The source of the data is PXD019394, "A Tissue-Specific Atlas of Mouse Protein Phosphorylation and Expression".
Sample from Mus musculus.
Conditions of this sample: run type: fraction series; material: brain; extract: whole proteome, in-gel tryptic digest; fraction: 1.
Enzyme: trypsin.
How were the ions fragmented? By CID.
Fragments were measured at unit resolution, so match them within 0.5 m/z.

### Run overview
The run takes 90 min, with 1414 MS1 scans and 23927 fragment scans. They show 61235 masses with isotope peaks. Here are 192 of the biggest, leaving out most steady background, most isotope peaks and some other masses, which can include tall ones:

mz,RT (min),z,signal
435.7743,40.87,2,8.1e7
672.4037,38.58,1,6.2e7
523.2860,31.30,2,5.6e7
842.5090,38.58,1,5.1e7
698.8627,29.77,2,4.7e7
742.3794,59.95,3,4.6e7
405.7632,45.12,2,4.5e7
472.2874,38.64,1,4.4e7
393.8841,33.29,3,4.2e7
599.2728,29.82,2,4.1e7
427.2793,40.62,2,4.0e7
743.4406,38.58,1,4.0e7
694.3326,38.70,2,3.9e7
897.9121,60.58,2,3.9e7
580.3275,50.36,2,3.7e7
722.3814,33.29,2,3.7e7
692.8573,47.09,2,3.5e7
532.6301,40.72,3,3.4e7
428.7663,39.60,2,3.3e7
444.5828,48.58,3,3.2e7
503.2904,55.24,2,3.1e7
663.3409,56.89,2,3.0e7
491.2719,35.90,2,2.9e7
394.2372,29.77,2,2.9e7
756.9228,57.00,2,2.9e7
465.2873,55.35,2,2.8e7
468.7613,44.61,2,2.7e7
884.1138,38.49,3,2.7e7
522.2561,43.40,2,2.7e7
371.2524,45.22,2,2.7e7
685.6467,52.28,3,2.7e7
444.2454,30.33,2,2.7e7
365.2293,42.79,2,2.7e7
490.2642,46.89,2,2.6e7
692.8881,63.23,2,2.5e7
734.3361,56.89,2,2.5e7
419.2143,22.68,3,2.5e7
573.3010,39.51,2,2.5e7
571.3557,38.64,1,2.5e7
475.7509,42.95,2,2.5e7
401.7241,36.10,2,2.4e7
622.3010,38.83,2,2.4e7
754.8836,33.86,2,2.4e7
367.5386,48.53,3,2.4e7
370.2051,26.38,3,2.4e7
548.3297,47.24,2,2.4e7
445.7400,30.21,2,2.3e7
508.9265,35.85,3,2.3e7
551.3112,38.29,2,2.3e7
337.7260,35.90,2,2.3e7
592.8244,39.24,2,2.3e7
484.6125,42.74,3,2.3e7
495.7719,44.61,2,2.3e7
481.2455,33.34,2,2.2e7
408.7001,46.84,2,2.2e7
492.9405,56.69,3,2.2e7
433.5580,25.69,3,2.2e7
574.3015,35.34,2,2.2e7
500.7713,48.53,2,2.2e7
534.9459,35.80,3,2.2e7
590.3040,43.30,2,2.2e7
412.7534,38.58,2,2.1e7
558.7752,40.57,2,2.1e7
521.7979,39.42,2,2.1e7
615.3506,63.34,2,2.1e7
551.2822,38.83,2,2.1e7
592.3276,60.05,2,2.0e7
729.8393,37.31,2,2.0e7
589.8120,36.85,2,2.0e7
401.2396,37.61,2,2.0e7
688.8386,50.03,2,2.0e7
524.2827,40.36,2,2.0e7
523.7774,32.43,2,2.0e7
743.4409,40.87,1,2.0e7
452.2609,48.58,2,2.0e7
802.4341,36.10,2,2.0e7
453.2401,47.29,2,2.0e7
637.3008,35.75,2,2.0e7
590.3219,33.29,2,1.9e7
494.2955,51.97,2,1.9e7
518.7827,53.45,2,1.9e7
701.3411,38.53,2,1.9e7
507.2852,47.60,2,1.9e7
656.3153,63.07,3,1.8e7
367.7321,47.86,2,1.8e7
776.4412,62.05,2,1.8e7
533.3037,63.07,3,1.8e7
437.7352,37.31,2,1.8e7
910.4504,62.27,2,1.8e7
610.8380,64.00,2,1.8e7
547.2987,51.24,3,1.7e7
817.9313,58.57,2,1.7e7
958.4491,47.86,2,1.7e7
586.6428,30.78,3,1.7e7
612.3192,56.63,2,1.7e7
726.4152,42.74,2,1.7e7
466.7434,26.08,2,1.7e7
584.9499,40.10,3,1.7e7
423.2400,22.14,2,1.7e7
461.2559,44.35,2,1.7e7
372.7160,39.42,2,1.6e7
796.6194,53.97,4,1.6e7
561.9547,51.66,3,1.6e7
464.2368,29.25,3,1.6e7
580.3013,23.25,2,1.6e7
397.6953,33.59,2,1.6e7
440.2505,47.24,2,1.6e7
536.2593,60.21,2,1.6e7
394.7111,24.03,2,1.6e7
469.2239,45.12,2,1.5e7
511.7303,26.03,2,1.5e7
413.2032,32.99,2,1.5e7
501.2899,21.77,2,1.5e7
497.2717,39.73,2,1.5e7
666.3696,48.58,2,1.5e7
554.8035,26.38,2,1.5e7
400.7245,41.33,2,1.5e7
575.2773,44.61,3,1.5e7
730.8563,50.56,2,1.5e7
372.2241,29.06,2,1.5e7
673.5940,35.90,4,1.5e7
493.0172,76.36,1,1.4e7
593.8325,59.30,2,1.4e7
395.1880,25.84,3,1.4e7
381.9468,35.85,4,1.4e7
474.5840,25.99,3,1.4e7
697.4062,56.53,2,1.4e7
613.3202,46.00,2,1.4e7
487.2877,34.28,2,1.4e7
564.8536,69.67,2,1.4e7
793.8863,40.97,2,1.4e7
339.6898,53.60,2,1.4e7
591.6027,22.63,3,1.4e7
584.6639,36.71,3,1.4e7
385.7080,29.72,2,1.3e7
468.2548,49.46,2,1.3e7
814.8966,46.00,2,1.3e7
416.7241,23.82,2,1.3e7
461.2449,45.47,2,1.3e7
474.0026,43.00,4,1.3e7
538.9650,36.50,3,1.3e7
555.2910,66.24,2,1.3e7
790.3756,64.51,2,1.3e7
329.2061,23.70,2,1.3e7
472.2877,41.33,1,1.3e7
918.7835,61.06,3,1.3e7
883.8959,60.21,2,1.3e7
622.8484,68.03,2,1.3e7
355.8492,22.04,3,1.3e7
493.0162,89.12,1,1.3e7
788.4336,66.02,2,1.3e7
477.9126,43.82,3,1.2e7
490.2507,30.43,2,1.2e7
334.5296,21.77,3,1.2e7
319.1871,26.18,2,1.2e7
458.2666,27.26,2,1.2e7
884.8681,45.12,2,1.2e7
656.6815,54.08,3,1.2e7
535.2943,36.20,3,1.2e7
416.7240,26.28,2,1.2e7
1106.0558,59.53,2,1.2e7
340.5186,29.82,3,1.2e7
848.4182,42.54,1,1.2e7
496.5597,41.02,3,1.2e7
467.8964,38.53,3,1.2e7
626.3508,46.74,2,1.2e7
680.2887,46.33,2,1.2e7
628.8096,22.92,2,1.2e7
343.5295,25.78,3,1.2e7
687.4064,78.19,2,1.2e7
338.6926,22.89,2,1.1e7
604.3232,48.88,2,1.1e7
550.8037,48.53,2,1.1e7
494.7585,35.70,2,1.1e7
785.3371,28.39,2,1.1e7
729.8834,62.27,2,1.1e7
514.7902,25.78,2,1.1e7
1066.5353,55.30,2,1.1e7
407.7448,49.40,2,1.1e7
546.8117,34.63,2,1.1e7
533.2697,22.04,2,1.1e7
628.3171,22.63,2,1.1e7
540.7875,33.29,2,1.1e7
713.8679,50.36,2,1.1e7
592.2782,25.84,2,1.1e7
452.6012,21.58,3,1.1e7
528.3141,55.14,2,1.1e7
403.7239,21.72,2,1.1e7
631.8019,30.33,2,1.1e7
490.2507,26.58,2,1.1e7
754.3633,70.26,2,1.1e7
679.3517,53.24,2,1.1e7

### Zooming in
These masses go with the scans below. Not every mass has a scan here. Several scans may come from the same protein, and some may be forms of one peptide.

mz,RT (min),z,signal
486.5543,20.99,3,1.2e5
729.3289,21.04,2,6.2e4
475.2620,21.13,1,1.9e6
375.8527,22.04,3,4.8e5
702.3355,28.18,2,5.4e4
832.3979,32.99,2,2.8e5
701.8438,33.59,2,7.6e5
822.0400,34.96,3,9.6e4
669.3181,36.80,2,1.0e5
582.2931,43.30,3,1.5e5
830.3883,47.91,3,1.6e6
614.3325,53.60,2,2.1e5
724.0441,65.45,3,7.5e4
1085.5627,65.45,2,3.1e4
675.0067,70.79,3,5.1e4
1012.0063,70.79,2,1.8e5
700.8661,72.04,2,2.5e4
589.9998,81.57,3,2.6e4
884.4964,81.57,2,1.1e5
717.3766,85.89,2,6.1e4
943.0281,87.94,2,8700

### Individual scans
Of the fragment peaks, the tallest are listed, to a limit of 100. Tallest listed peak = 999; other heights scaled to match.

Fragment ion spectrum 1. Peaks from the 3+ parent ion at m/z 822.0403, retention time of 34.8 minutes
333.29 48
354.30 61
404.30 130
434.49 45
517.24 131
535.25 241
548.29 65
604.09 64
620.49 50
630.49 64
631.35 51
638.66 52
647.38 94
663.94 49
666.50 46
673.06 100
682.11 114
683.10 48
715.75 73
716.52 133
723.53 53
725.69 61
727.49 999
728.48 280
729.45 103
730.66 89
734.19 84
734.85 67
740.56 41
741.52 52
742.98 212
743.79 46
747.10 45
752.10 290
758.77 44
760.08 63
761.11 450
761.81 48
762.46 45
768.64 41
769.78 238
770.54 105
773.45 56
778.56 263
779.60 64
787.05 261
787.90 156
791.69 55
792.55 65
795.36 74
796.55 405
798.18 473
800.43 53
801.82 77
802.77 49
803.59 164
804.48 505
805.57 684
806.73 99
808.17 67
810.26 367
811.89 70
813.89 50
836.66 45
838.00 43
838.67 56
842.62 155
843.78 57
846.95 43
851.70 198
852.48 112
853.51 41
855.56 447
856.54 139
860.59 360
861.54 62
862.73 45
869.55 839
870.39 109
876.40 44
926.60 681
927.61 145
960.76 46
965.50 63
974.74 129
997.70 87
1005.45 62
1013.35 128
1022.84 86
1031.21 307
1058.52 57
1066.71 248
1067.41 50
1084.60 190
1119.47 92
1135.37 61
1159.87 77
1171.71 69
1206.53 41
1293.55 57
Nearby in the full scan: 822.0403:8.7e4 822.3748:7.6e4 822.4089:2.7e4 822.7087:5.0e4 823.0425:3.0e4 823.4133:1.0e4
Peptide candidates:
1) SHSSSSSSEENSSSSAAQPLLAGEK, 0.99
Protein: Bridge-like lipid transfer protein family member 1 (Bltp1, A2AAE1)
Assigned peaks: 333.29 y3, 404.30 y4, 517.24 y5, 630.49 y6, 647.38 b13 2+, 727.49 y7, 728.48 y7 isotope, 734.19 b15 2+, 761.11 b16-H2O 2+, 769.78 b16 2+, 796.55 b17-H2O 2+, 805.57 b17 2+, 855.56 y8, 856.54 y8 isotope, 860.59 b18-H2O 2+, 869.55 b18 2+, 876.40 b9, 926.60 y9, 927.61 y9 isotope, 974.74 b20 2+, 997.70 y10, 1005.45 b10, 1031.21 b21 2+, 1066.71 b22 2+ or y11-H2O, 1084.60 y11, 1119.47 b11, 1171.71 y12, 1206.53 b12, 1293.55 b13

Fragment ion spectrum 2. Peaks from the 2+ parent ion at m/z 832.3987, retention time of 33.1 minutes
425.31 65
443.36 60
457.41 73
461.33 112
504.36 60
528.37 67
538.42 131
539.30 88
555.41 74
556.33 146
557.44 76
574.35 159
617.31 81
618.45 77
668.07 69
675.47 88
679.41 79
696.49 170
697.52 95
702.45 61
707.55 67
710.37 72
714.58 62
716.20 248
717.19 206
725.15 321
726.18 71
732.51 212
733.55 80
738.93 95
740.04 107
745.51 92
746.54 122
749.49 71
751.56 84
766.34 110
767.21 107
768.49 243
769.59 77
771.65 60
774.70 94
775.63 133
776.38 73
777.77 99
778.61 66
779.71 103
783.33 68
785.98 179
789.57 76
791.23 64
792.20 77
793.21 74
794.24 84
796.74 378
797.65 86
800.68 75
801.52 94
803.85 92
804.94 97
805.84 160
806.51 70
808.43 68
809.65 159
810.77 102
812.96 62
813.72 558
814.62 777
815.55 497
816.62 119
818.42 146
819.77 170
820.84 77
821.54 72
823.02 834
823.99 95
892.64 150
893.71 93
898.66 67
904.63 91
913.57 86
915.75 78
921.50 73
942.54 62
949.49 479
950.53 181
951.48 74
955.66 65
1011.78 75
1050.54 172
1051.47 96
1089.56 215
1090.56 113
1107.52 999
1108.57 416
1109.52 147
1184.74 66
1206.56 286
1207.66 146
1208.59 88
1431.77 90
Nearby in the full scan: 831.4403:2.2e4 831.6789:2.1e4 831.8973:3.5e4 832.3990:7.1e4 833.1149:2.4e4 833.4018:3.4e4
Peptide candidates:
1) ITGGQVGTGC(cam)GTLNDGR isolated at M+1, 0.99
Protein: Reelin (Reln, Q60841)
Assigned peaks: 443.36 y4-H2O, 457.41 b5, 461.33 y4, 528.37 a6, 538.42 b6-H2O, 556.33 b6, 574.35 y5, 668.07 y13 2+, 675.47 y6, 696.49 y14 2+ or b8-H2O, 714.58 b8, 725.15 y15 2+, 732.51 y7, 733.55 y7 isotope, 775.63 y16 2+, 823.02 p-H2O 2+, 913.57 b10-H2O, 949.49 y9, 950.53 y9 isotope, 1050.54 y10, 1051.47 y10 isotope, 1089.56 b12, 1107.52 y11, 1108.57 y11 isotope, 1184.74 b13-H2O, 1206.56 y12, 1207.66 y12 isotope, 1431.77 b15

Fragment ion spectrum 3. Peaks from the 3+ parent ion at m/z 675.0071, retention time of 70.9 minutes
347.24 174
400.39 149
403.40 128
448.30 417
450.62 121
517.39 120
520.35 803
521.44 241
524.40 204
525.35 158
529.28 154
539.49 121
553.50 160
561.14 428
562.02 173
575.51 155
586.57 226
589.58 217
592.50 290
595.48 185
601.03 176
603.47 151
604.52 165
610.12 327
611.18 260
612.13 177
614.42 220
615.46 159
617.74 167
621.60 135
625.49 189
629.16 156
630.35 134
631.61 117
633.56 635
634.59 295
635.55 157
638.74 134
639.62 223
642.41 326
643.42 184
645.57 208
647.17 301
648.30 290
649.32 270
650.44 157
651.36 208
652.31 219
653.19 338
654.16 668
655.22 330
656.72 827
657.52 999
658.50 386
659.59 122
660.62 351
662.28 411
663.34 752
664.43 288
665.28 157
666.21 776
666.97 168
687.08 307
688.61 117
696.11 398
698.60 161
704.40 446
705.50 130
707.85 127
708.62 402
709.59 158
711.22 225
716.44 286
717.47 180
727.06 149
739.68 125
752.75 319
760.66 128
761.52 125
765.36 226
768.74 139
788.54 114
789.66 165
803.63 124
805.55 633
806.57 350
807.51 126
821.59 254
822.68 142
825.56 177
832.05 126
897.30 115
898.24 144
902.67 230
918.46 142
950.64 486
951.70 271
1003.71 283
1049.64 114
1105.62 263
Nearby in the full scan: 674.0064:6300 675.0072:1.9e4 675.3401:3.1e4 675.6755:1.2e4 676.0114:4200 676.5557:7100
Peptide candidates:
1) GLDTTDIGTC(cam)AITAIPFEK, 0.99
Protein: Bridge-like lipid transfer protein family member 1 (Bltp1, A2AAE1)
Assigned peaks: 520.35 y4, 521.44 y4 isotope, 553.50 b11 2+, 575.51 y10 2+, 603.47 b6, 610.12 b12 2+, 633.56 y5, 634.59 y5 isotope, 660.62 b13 2+, 687.08 b14-H2O 2+, 696.11 b14 2+, 704.40 y6, 705.50 y6 isotope, 711.22 y13 2+, 716.44 b7, 752.75 b15 2+, 768.74 y14 2+, 805.55 y7, 806.57 y7 isotope, 918.46 y8, 1105.62 b11

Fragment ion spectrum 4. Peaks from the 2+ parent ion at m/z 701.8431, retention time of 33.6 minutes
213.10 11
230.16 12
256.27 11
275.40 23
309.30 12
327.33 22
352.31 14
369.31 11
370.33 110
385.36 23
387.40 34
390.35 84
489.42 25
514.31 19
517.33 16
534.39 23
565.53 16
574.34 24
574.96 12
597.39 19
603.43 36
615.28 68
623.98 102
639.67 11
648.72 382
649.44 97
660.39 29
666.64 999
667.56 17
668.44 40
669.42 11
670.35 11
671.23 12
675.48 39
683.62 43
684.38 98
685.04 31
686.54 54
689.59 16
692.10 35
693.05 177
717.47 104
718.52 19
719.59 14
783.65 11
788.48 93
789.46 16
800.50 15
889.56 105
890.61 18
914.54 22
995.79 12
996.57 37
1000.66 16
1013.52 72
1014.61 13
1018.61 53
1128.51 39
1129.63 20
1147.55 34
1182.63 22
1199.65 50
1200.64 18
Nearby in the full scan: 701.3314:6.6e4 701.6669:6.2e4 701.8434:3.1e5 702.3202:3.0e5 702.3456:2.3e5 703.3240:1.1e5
Peptide candidates:
1) GVVEETANNVDAGK, 0.99
Protein: Bridge-like lipid transfer protein family member 1 (Bltp1, A2AAE1)
Assigned peaks: 275.40 y3, 385.36 b4, 390.35 y4, 489.42 y5, 574.34 y11 2+, 603.43 y6, 623.98 y12 2+, 668.44 b7-H2O, 669.42 b7-H2O isotope, 686.54 b7, 693.05 p-H2O 2+, 717.47 y7, 718.52 y7 isotope, 788.48 y8, 789.46 y8 isotope, 800.50 b8, 889.56 y9, 890.61 y9 isotope, 914.54 b9, 996.57 b10-NH3, 1013.52 b10, 1014.61 b10 isotope, 1018.61 y10, 1128.51 b11, 1147.55 y11, 1182.63 b12-NH3, 1199.65 b12, 1200.64 b12 isotope

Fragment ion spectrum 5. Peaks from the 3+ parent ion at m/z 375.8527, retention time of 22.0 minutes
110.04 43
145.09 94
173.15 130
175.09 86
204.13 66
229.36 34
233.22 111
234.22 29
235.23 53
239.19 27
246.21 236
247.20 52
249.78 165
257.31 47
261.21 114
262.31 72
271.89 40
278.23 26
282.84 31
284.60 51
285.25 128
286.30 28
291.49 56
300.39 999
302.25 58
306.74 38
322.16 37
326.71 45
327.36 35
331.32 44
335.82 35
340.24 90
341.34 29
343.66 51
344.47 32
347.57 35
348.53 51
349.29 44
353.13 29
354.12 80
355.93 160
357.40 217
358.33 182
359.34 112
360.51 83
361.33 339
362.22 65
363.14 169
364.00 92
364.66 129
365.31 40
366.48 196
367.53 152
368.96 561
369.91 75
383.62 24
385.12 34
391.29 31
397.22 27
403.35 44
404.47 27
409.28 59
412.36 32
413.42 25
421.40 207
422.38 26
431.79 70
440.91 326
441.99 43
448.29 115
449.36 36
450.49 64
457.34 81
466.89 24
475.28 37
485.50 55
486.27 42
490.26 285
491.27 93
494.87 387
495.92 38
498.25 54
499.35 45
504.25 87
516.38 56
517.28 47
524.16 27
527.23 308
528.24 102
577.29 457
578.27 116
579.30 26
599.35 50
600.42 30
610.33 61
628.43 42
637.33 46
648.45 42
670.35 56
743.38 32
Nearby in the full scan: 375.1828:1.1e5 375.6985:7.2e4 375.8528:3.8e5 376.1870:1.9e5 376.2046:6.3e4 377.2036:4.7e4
Peptide candidates:
1) HFLETHDAR, 0.99
Protein: Bridge-like lipid transfer protein family member 1 (Bltp1, A2AAE1)
Assigned peaks: 175.09 y1, 246.21 y2, 249.78 y4 2+, 285.25 b2, 300.39 y5 2+, 355.93 y6-H2O 2+, 361.33 y3, 362.22 y3 isotope, 364.66 y6 2+, 421.40 y7 2+, 440.91 b7 2+, 494.87 y8 2+, 498.25 y4, 527.23 b4, 528.24 b4 isotope, 599.35 y5, 628.43 b5

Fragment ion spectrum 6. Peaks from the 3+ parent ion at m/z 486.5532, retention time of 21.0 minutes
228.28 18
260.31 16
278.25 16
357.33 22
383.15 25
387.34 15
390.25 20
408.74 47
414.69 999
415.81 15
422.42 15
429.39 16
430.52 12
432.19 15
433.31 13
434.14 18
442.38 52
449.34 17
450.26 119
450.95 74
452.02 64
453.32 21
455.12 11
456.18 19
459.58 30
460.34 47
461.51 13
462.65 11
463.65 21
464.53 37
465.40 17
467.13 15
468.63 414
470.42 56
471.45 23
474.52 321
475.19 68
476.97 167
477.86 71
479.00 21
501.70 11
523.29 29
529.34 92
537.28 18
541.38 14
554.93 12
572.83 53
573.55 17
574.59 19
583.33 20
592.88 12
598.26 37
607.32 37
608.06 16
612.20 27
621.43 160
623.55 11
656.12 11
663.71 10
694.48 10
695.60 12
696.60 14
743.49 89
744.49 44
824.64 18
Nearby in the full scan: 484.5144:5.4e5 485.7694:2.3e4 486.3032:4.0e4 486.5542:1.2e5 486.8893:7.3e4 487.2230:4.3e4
Peptide candidates:
1) ESPSSAADDHSVQK, 0.99
Protein: Bridge-like lipid transfer protein family member 1 (Bltp1, A2AAE1)
Assigned peaks: 383.15 b4-H2O, 414.69 y7 2+ or y12 3+, 450.26 y8 2+, 476.97 y9-H2O 2+, 529.34 y10 2+, 572.83 y11 2+, 598.26 y5, 621.43 y12 2+

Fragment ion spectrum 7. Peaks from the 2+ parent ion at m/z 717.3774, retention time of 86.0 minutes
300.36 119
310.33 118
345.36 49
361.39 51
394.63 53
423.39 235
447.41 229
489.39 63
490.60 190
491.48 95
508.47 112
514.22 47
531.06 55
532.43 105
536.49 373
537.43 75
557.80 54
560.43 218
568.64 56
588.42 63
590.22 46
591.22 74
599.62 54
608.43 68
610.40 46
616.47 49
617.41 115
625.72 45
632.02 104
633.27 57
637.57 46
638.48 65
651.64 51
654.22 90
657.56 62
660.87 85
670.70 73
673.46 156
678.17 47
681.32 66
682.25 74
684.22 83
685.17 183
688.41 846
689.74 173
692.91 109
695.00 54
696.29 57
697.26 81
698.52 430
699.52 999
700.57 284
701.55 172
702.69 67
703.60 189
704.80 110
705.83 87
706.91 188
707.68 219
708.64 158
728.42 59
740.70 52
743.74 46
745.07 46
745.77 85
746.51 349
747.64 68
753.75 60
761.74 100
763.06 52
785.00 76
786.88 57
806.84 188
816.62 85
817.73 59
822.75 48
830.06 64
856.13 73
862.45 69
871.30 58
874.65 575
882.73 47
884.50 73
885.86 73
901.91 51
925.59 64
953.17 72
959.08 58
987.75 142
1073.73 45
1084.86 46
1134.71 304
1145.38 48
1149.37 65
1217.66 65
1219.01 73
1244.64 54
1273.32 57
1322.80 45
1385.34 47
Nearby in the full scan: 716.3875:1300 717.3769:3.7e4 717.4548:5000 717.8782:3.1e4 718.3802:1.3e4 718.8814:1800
Peptide candidates:
1) LWFLWPDDTLK, 0.99
Protein: Bridge-like lipid transfer protein family member 1 (Bltp1, A2AAE1)
Assigned peaks: 300.36 b2, 361.39 y3, 447.41 b3, 532.43 a4, 560.43 b4, 660.87 y10 2+, 688.41 y6, 746.51 b5, 747.64 b5 isotope, 874.65 y7, 987.75 y8, 1073.73 b8, 1134.71 y9

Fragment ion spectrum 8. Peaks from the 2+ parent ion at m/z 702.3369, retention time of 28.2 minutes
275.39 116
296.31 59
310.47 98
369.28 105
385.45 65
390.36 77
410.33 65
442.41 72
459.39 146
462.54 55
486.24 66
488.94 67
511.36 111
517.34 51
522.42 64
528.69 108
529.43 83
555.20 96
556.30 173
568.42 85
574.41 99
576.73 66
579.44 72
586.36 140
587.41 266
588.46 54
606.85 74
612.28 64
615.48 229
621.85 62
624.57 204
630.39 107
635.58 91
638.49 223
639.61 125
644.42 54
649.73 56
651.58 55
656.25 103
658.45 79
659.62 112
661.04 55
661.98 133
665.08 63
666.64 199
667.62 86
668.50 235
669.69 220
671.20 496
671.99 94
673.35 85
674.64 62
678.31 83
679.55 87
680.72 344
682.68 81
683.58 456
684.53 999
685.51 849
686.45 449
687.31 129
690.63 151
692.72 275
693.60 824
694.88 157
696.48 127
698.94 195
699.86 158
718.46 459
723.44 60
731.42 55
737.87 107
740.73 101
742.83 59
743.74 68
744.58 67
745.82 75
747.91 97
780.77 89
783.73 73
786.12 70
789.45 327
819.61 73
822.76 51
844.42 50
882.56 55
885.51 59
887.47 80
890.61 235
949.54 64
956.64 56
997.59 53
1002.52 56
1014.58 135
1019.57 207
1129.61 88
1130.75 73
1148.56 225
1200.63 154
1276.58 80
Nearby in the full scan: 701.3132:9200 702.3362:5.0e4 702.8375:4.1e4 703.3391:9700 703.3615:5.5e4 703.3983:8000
Compared with scan 4, this peptide measures about 0.99 Da heavier. The peaks in common include scan 4's b4, y3 and y4.
Peptide candidates:
1) GVVEETANN(deam)VDAGK, 0.55
2) GVVEETAN(deam)NVDAGK, 0.45
Protein: Bridge-like lipid transfer protein family member 1 (Bltp1, A2AAE1)
Assigned peaks (best match): 275.39 y3, 385.45 b4, 390.36 y4, 586.36 y6-H2O, 587.41 a6 or y6-NH3, 615.48 b6, 624.57 y12 2+, 658.45 a7, 668.50 b7-H2O, 693.60 p-H2O 2+, 718.46 y7, 789.45 y8, 887.47 a9, 890.61 y9, 997.59 b10-NH3, 1002.52 y10-NH3, 1014.58 b10, 1019.57 y10, 1129.61 b11, 1130.75 b11 isotope, 1148.56 y11, 1200.63 b12

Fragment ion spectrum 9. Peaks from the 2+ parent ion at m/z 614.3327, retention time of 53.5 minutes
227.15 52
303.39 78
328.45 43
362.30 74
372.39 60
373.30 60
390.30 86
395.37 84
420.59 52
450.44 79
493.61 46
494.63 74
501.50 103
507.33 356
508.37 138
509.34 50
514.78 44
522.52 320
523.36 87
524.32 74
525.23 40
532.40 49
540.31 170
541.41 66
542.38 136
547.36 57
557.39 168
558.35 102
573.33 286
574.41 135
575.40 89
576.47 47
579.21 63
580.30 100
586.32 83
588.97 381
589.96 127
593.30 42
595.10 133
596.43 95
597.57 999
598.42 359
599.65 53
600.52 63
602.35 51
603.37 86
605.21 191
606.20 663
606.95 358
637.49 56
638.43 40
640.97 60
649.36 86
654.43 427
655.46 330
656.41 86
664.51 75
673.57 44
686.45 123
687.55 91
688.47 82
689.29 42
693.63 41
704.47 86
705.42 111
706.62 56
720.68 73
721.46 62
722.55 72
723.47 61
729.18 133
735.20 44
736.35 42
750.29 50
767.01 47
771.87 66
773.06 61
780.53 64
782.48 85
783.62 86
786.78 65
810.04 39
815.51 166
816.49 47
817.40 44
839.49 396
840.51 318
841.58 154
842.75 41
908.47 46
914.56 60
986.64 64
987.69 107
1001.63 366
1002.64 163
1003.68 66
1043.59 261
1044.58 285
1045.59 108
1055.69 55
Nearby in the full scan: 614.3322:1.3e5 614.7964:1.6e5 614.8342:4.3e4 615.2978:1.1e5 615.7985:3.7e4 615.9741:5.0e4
Peptide candidates:
1) IISVELPDDAR, 0.85
Protein: Reelin (Reln, Q60841)
Assigned peaks: 227.15 b2, 395.37 b4-H2O, 501.50 y9 2+, 542.38 b5, 573.33 y5, 574.41 y5 isotope, 606.20 p-NH3 2+, 637.49 b6-H2O, 686.45 y6, 815.51 y7, 816.49 y7 isotope, 914.56 y8, 1001.63 y9, 1002.64 y9 isotope

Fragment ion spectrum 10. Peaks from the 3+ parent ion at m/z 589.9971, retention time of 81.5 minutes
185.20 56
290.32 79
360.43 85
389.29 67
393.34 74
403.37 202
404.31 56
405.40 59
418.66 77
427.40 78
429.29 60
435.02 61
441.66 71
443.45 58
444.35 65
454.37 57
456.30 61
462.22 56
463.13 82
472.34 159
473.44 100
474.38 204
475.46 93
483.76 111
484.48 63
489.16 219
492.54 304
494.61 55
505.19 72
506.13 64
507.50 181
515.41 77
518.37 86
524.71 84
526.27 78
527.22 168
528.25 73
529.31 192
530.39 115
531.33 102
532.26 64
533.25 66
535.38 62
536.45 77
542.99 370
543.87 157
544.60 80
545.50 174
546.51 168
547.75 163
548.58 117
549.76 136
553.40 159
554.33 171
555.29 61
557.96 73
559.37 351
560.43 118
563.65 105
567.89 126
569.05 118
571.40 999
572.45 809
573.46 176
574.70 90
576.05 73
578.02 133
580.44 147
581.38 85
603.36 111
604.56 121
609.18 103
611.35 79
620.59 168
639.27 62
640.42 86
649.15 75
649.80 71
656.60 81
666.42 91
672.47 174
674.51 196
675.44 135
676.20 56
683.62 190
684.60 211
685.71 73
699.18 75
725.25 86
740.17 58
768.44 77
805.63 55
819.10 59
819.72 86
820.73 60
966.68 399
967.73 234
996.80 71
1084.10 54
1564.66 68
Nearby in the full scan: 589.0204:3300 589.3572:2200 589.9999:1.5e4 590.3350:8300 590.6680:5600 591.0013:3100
Peptide candidates:
1) GTVDVVLTPLVAEALDR, 0.99
Protein: Bridge-like lipid transfer protein family member 1 (Bltp1, A2AAE1)
Assigned peaks: 290.32 y2, 393.34 b8 2+, 403.37 y3, 404.31 y3 isotope, 454.37 b5-H2O, 456.30 y4-H2O, 472.34 b5, 474.38 y4, 492.54 y9 2+, 542.99 y10 2+, 553.40 b6-H2O, 571.40 b6, 603.36 y5, 649.15 y12 2+, 666.42 b7-H2O, 674.51 y6, 683.62 b14 2+, 684.60 b7, 685.71 b7 isotope, 740.17 b15 2+, 805.63 y15 2+, 966.68 y9-NH3, 967.73 y9-NH3 isotope

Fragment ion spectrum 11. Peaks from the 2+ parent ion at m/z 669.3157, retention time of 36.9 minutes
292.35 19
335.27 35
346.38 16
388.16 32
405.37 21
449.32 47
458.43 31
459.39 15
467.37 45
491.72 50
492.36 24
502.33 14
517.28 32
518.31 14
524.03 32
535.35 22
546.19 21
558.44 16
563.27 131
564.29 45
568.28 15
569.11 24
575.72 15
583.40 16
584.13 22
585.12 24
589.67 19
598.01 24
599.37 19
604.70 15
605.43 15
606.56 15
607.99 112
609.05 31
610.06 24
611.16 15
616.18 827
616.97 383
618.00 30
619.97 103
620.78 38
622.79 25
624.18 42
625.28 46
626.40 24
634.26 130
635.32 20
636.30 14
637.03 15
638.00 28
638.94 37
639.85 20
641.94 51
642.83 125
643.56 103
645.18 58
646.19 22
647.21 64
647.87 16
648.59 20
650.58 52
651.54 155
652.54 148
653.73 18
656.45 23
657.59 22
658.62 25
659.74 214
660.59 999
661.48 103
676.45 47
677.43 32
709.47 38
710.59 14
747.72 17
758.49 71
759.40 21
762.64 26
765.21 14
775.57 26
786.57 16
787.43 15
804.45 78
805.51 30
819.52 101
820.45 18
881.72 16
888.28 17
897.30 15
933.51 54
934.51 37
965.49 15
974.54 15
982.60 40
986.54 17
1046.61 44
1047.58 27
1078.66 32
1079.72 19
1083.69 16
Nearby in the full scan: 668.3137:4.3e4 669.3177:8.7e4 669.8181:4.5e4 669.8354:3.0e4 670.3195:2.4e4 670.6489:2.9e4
Peptide candidates:
1) QYIEQLNNC(cam)R, 0.99
Protein: Bridge-like lipid transfer protein family member 1 (Bltp1, A2AAE1)
Assigned peaks: 335.27 y2, 388.16 b3-NH3, 405.37 b3, 449.32 y3, 517.28 b4-NH3, 518.31 b4-NH3 isotope, 563.27 y4, 564.29 y4 isotope, 660.59 p-H2O 2+, 676.45 y5, 758.49 b6-NH3, 759.40 b6-NH3 isotope, 775.57 b6, 804.45 y6, 805.51 y6 isotope, 933.51 y7, 934.51 y7 isotope, 1046.61 y8, 1047.58 y8 isotope

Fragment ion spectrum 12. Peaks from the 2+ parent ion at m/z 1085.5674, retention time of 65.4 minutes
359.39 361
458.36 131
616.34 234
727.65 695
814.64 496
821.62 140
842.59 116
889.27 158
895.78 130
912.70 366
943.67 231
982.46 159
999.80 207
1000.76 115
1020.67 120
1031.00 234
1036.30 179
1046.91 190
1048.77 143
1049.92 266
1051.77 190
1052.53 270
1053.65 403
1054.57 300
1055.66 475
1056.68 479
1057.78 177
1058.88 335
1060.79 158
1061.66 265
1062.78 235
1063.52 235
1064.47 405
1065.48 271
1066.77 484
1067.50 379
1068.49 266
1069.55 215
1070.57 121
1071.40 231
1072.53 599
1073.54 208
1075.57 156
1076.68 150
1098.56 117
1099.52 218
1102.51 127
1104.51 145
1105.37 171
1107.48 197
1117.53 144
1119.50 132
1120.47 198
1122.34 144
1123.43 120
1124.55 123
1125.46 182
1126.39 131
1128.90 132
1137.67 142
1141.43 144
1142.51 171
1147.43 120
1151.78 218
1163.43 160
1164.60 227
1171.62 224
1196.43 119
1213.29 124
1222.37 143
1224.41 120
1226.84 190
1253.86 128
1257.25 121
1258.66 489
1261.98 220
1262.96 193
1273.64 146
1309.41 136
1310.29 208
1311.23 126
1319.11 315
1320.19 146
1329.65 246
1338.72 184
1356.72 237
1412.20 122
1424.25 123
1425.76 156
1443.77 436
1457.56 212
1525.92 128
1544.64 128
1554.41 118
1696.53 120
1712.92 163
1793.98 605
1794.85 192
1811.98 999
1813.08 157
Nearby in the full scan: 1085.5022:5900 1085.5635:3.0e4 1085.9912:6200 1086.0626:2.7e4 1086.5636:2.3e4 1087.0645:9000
Peptide candidates:
1) VNLC(cam)LLQASVEESPATVPSR, 0.99
Protein: Bridge-like lipid transfer protein family member 1 (Bltp1, A2AAE1)
Assigned peaks: 359.39 y3, 458.36 y4, 727.65 y7, 814.64 y8, 842.59 y16 2+, 912.70 b8, 943.67 y9, 982.46 b9-NH3, 1036.30 y19 2+, 1072.53 y10, 1073.54 y10 isotope, 1098.56 b10, 1171.62 y11, 1258.66 y12, 1329.65 y13, 1338.72 b12-H2O, 1356.72 b12, 1425.76 b13-H2O, 1443.77 b13, 1712.92 b16, 1793.98 b17-H2O, 1794.85 b17-H2O isotope, 1811.98 b17, 1813.08 b17 isotope

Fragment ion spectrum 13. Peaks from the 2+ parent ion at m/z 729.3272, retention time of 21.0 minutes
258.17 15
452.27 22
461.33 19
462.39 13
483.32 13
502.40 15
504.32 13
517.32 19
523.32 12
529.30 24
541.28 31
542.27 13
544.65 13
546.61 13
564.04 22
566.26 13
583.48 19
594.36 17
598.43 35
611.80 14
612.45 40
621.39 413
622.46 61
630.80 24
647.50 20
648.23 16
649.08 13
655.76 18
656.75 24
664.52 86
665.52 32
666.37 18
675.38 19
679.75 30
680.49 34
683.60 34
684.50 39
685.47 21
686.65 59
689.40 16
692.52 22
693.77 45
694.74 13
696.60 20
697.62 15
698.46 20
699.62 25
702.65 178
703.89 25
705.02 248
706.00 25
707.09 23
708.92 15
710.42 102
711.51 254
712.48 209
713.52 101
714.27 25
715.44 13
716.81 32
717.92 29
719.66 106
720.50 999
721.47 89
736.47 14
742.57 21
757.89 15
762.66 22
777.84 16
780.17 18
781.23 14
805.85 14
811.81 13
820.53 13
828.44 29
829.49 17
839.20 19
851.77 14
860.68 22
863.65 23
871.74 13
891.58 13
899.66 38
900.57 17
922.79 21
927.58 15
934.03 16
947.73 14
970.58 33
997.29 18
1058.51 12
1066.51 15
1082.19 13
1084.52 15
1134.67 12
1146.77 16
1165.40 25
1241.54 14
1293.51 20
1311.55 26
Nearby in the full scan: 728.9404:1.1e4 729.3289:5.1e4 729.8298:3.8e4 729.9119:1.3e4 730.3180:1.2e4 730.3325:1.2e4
Peptide candidates:
1) ESPSSAADDHSVQK, 0.99
Protein: Bridge-like lipid transfer protein family member 1 (Bltp1, A2AAE1)
Assigned peaks: 541.28 b6-H2O, 542.27 b6-H2O isotope, 598.43 y5, 621.39 y12 2+, 720.50 p-H2O 2+, 828.44 y7, 829.49 y7 isotope, 899.66 y8, 900.57 y8 isotope, 970.58 y9

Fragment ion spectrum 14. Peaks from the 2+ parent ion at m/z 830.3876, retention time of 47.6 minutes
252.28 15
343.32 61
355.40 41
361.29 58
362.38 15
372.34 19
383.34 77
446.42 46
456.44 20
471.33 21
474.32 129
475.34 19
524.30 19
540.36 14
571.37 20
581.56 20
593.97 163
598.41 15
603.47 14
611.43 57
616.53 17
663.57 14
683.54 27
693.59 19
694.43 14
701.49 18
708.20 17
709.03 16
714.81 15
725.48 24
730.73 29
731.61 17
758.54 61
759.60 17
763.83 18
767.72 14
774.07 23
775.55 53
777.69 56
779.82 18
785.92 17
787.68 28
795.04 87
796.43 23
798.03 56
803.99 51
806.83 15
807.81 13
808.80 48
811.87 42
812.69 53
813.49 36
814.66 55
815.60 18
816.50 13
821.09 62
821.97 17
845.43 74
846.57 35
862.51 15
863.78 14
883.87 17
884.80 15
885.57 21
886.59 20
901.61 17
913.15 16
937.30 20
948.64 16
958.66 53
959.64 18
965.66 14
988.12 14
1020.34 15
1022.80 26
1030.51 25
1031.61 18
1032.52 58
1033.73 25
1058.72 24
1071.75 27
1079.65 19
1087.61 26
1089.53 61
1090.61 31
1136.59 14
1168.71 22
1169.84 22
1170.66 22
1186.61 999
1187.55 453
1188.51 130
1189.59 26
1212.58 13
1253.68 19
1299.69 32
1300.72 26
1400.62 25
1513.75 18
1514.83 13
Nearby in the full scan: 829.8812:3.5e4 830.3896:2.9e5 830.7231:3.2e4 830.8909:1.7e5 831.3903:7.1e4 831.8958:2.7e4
Peptide candidates:
1) LSC(cam)IPGPC(cam)PTSDDLK, 0.99
Protein: Bridge-like lipid transfer protein family member 1 (Bltp1, A2AAE1)
Assigned peaks: 343.32 b3-H2O, 361.29 b3, 362.38 b3 isotope, 446.42 a4, 474.32 b4, 475.34 b4 isotope, 571.37 b5, 593.97 y11 2+, 725.48 b7, 774.07 y14 2+, 775.55 y7, 885.57 b8, 1032.52 y9, 1089.53 y10, 1090.61 y10 isotope, 1168.71 y11-H2O, 1186.61 y11, 1187.55 y11 isotope, 1299.69 y12, 1300.72 y12 isotope, 1400.62 b13

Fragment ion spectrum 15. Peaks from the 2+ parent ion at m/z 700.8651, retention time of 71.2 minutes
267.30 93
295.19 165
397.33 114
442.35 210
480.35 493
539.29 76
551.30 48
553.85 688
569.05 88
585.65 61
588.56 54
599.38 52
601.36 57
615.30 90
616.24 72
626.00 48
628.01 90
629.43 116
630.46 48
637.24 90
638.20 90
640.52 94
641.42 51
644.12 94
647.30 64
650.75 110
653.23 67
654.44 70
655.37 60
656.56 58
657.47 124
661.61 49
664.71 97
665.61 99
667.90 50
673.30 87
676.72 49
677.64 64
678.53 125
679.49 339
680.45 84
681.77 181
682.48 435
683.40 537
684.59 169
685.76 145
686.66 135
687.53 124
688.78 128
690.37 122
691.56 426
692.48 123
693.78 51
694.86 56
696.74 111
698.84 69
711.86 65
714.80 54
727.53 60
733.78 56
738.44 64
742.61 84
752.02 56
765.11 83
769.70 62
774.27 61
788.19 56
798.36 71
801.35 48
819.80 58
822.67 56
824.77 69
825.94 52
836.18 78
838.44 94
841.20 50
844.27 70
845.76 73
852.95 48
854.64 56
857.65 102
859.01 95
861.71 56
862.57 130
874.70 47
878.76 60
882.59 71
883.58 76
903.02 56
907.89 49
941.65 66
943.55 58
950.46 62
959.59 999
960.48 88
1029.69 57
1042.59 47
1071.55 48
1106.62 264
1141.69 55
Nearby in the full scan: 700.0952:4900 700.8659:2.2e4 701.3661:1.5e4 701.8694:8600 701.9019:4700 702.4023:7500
Peptide candidates:
1) FFFPPDYQVLK, 0.99
Protein: Bridge-like lipid transfer protein family member 1 (Bltp1, A2AAE1)
Assigned peaks: 267.30 a2, 295.19 b2, 442.35 b3, 480.35 y8 2+, 539.29 b4, 553.85 y9 2+, 691.56 p-H2O 2+, 862.57 y7, 941.65 y8-H2O, 959.59 y8, 960.48 y8 isotope, 1042.59 b8, 1106.62 y9, 1141.69 b9

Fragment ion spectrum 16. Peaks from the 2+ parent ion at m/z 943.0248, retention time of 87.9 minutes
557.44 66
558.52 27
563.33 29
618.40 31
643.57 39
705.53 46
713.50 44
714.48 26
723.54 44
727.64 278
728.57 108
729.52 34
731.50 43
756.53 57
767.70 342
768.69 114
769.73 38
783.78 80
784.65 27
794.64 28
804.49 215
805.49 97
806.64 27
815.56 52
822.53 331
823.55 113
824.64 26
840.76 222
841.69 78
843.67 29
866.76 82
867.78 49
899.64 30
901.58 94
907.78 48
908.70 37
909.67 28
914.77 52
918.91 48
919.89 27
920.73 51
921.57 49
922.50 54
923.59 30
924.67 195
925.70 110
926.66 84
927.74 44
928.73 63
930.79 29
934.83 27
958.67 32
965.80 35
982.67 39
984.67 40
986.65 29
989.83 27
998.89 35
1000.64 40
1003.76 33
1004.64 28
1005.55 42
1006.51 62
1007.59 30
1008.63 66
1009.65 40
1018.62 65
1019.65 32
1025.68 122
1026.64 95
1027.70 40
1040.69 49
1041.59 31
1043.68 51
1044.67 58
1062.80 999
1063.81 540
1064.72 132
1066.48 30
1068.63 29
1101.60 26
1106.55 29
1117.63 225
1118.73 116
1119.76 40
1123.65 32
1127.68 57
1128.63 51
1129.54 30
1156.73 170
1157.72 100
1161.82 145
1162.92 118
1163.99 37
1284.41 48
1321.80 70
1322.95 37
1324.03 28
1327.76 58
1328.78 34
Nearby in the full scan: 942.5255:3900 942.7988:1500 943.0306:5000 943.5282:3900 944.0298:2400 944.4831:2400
Peptide candidates:
1) GFGGPFC(cam)VPVVPLPSILK isolated at M+1, 0.99
Protein: Reelin (Reln, Q60841)
Assigned peaks: 557.44 y5, 558.52 y5 isotope, 563.33 b6, 723.54 b7, 767.70 y7, 768.69 y7 isotope, 783.78 y14 2+, 804.49 b8-H2O, 805.49 b8-H2O isotope, 822.53 b8, 823.55 b8 isotope, 840.76 y16 2+, 866.76 y8, 867.78 y8 isotope, 901.58 b9-H2O, 965.80 y9, 1000.64 b10-H2O, 1018.62 b10, 1019.65 b10 isotope, 1062.80 y10, 1063.81 y10 isotope, 1117.63 b11, 1118.73 b11 isotope, 1161.82 y11, 1162.92 y11 isotope, 1327.76 b13, 1328.78 b13 isotope

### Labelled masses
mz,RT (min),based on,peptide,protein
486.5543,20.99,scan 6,ESPSSAADDHSVQK,Bltp1
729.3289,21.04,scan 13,ESPSSAADDHSVQK,Bltp1
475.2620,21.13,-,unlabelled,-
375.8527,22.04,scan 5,HFLETHDAR,Bltp1
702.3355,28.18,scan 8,GVVEETANN(deam)VDAGK (site uncertain),Bltp1
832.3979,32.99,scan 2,ITGGQVGTGC(cam)GTLNDGR isolated at M+1,Reln
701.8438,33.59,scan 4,GVVEETANNVDAGK,Bltp1
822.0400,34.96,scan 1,SHSSSSSSEENSSSSAAQPLLAGEK,Bltp1
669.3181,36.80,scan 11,QYIEQLNNC(cam)R,Bltp1
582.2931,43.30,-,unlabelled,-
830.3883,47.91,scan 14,LSC(cam)IPGPC(cam)PTSDDLK,Bltp1
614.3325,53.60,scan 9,IISVELPDDAR,Reln
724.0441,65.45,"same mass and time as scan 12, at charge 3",VNLC(cam)LLQASVEESPATVPSR,Bltp1
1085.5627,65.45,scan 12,VNLC(cam)LLQASVEESPATVPSR,Bltp1
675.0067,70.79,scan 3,GLDTTDIGTC(cam)AITAIPFEK,Bltp1
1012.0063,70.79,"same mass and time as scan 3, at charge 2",GLDTTDIGTC(cam)AITAIPFEK,Bltp1
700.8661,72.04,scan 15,FFFPPDYQVLK,Bltp1
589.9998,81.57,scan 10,GTVDVVLTPLVAEALDR,Bltp1
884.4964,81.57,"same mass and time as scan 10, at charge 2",GTVDVVLTPLVAEALDR,Bltp1
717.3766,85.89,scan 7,LWFLWPDDTLK,Bltp1
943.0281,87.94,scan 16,GFGGPFC(cam)VPVVPLPSILK isolated at M+1,Reln

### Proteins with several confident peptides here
- Scans 1, 3, 4, 5, 6, 7, 8, 10, 11, 12, 13, 14 and 15: 11 peptides of Bridge-like lipid transfer protein family member 1 (Bltp1, A2AAE1). These scans cover residues 357-367, 975-989, 1045-1054, 1097-1105, 1109-1119, 1226-1264, 1623-1639, 1729-1748, 1772-1785 and 1833-1851 of its 5005 residues.
- Scans 2, 9 and 16: 3 peptides of Reelin (Reln, Q60841). These scans cover residues 824-834, 1466-1482 and 1789-1806 of its 3461 residues.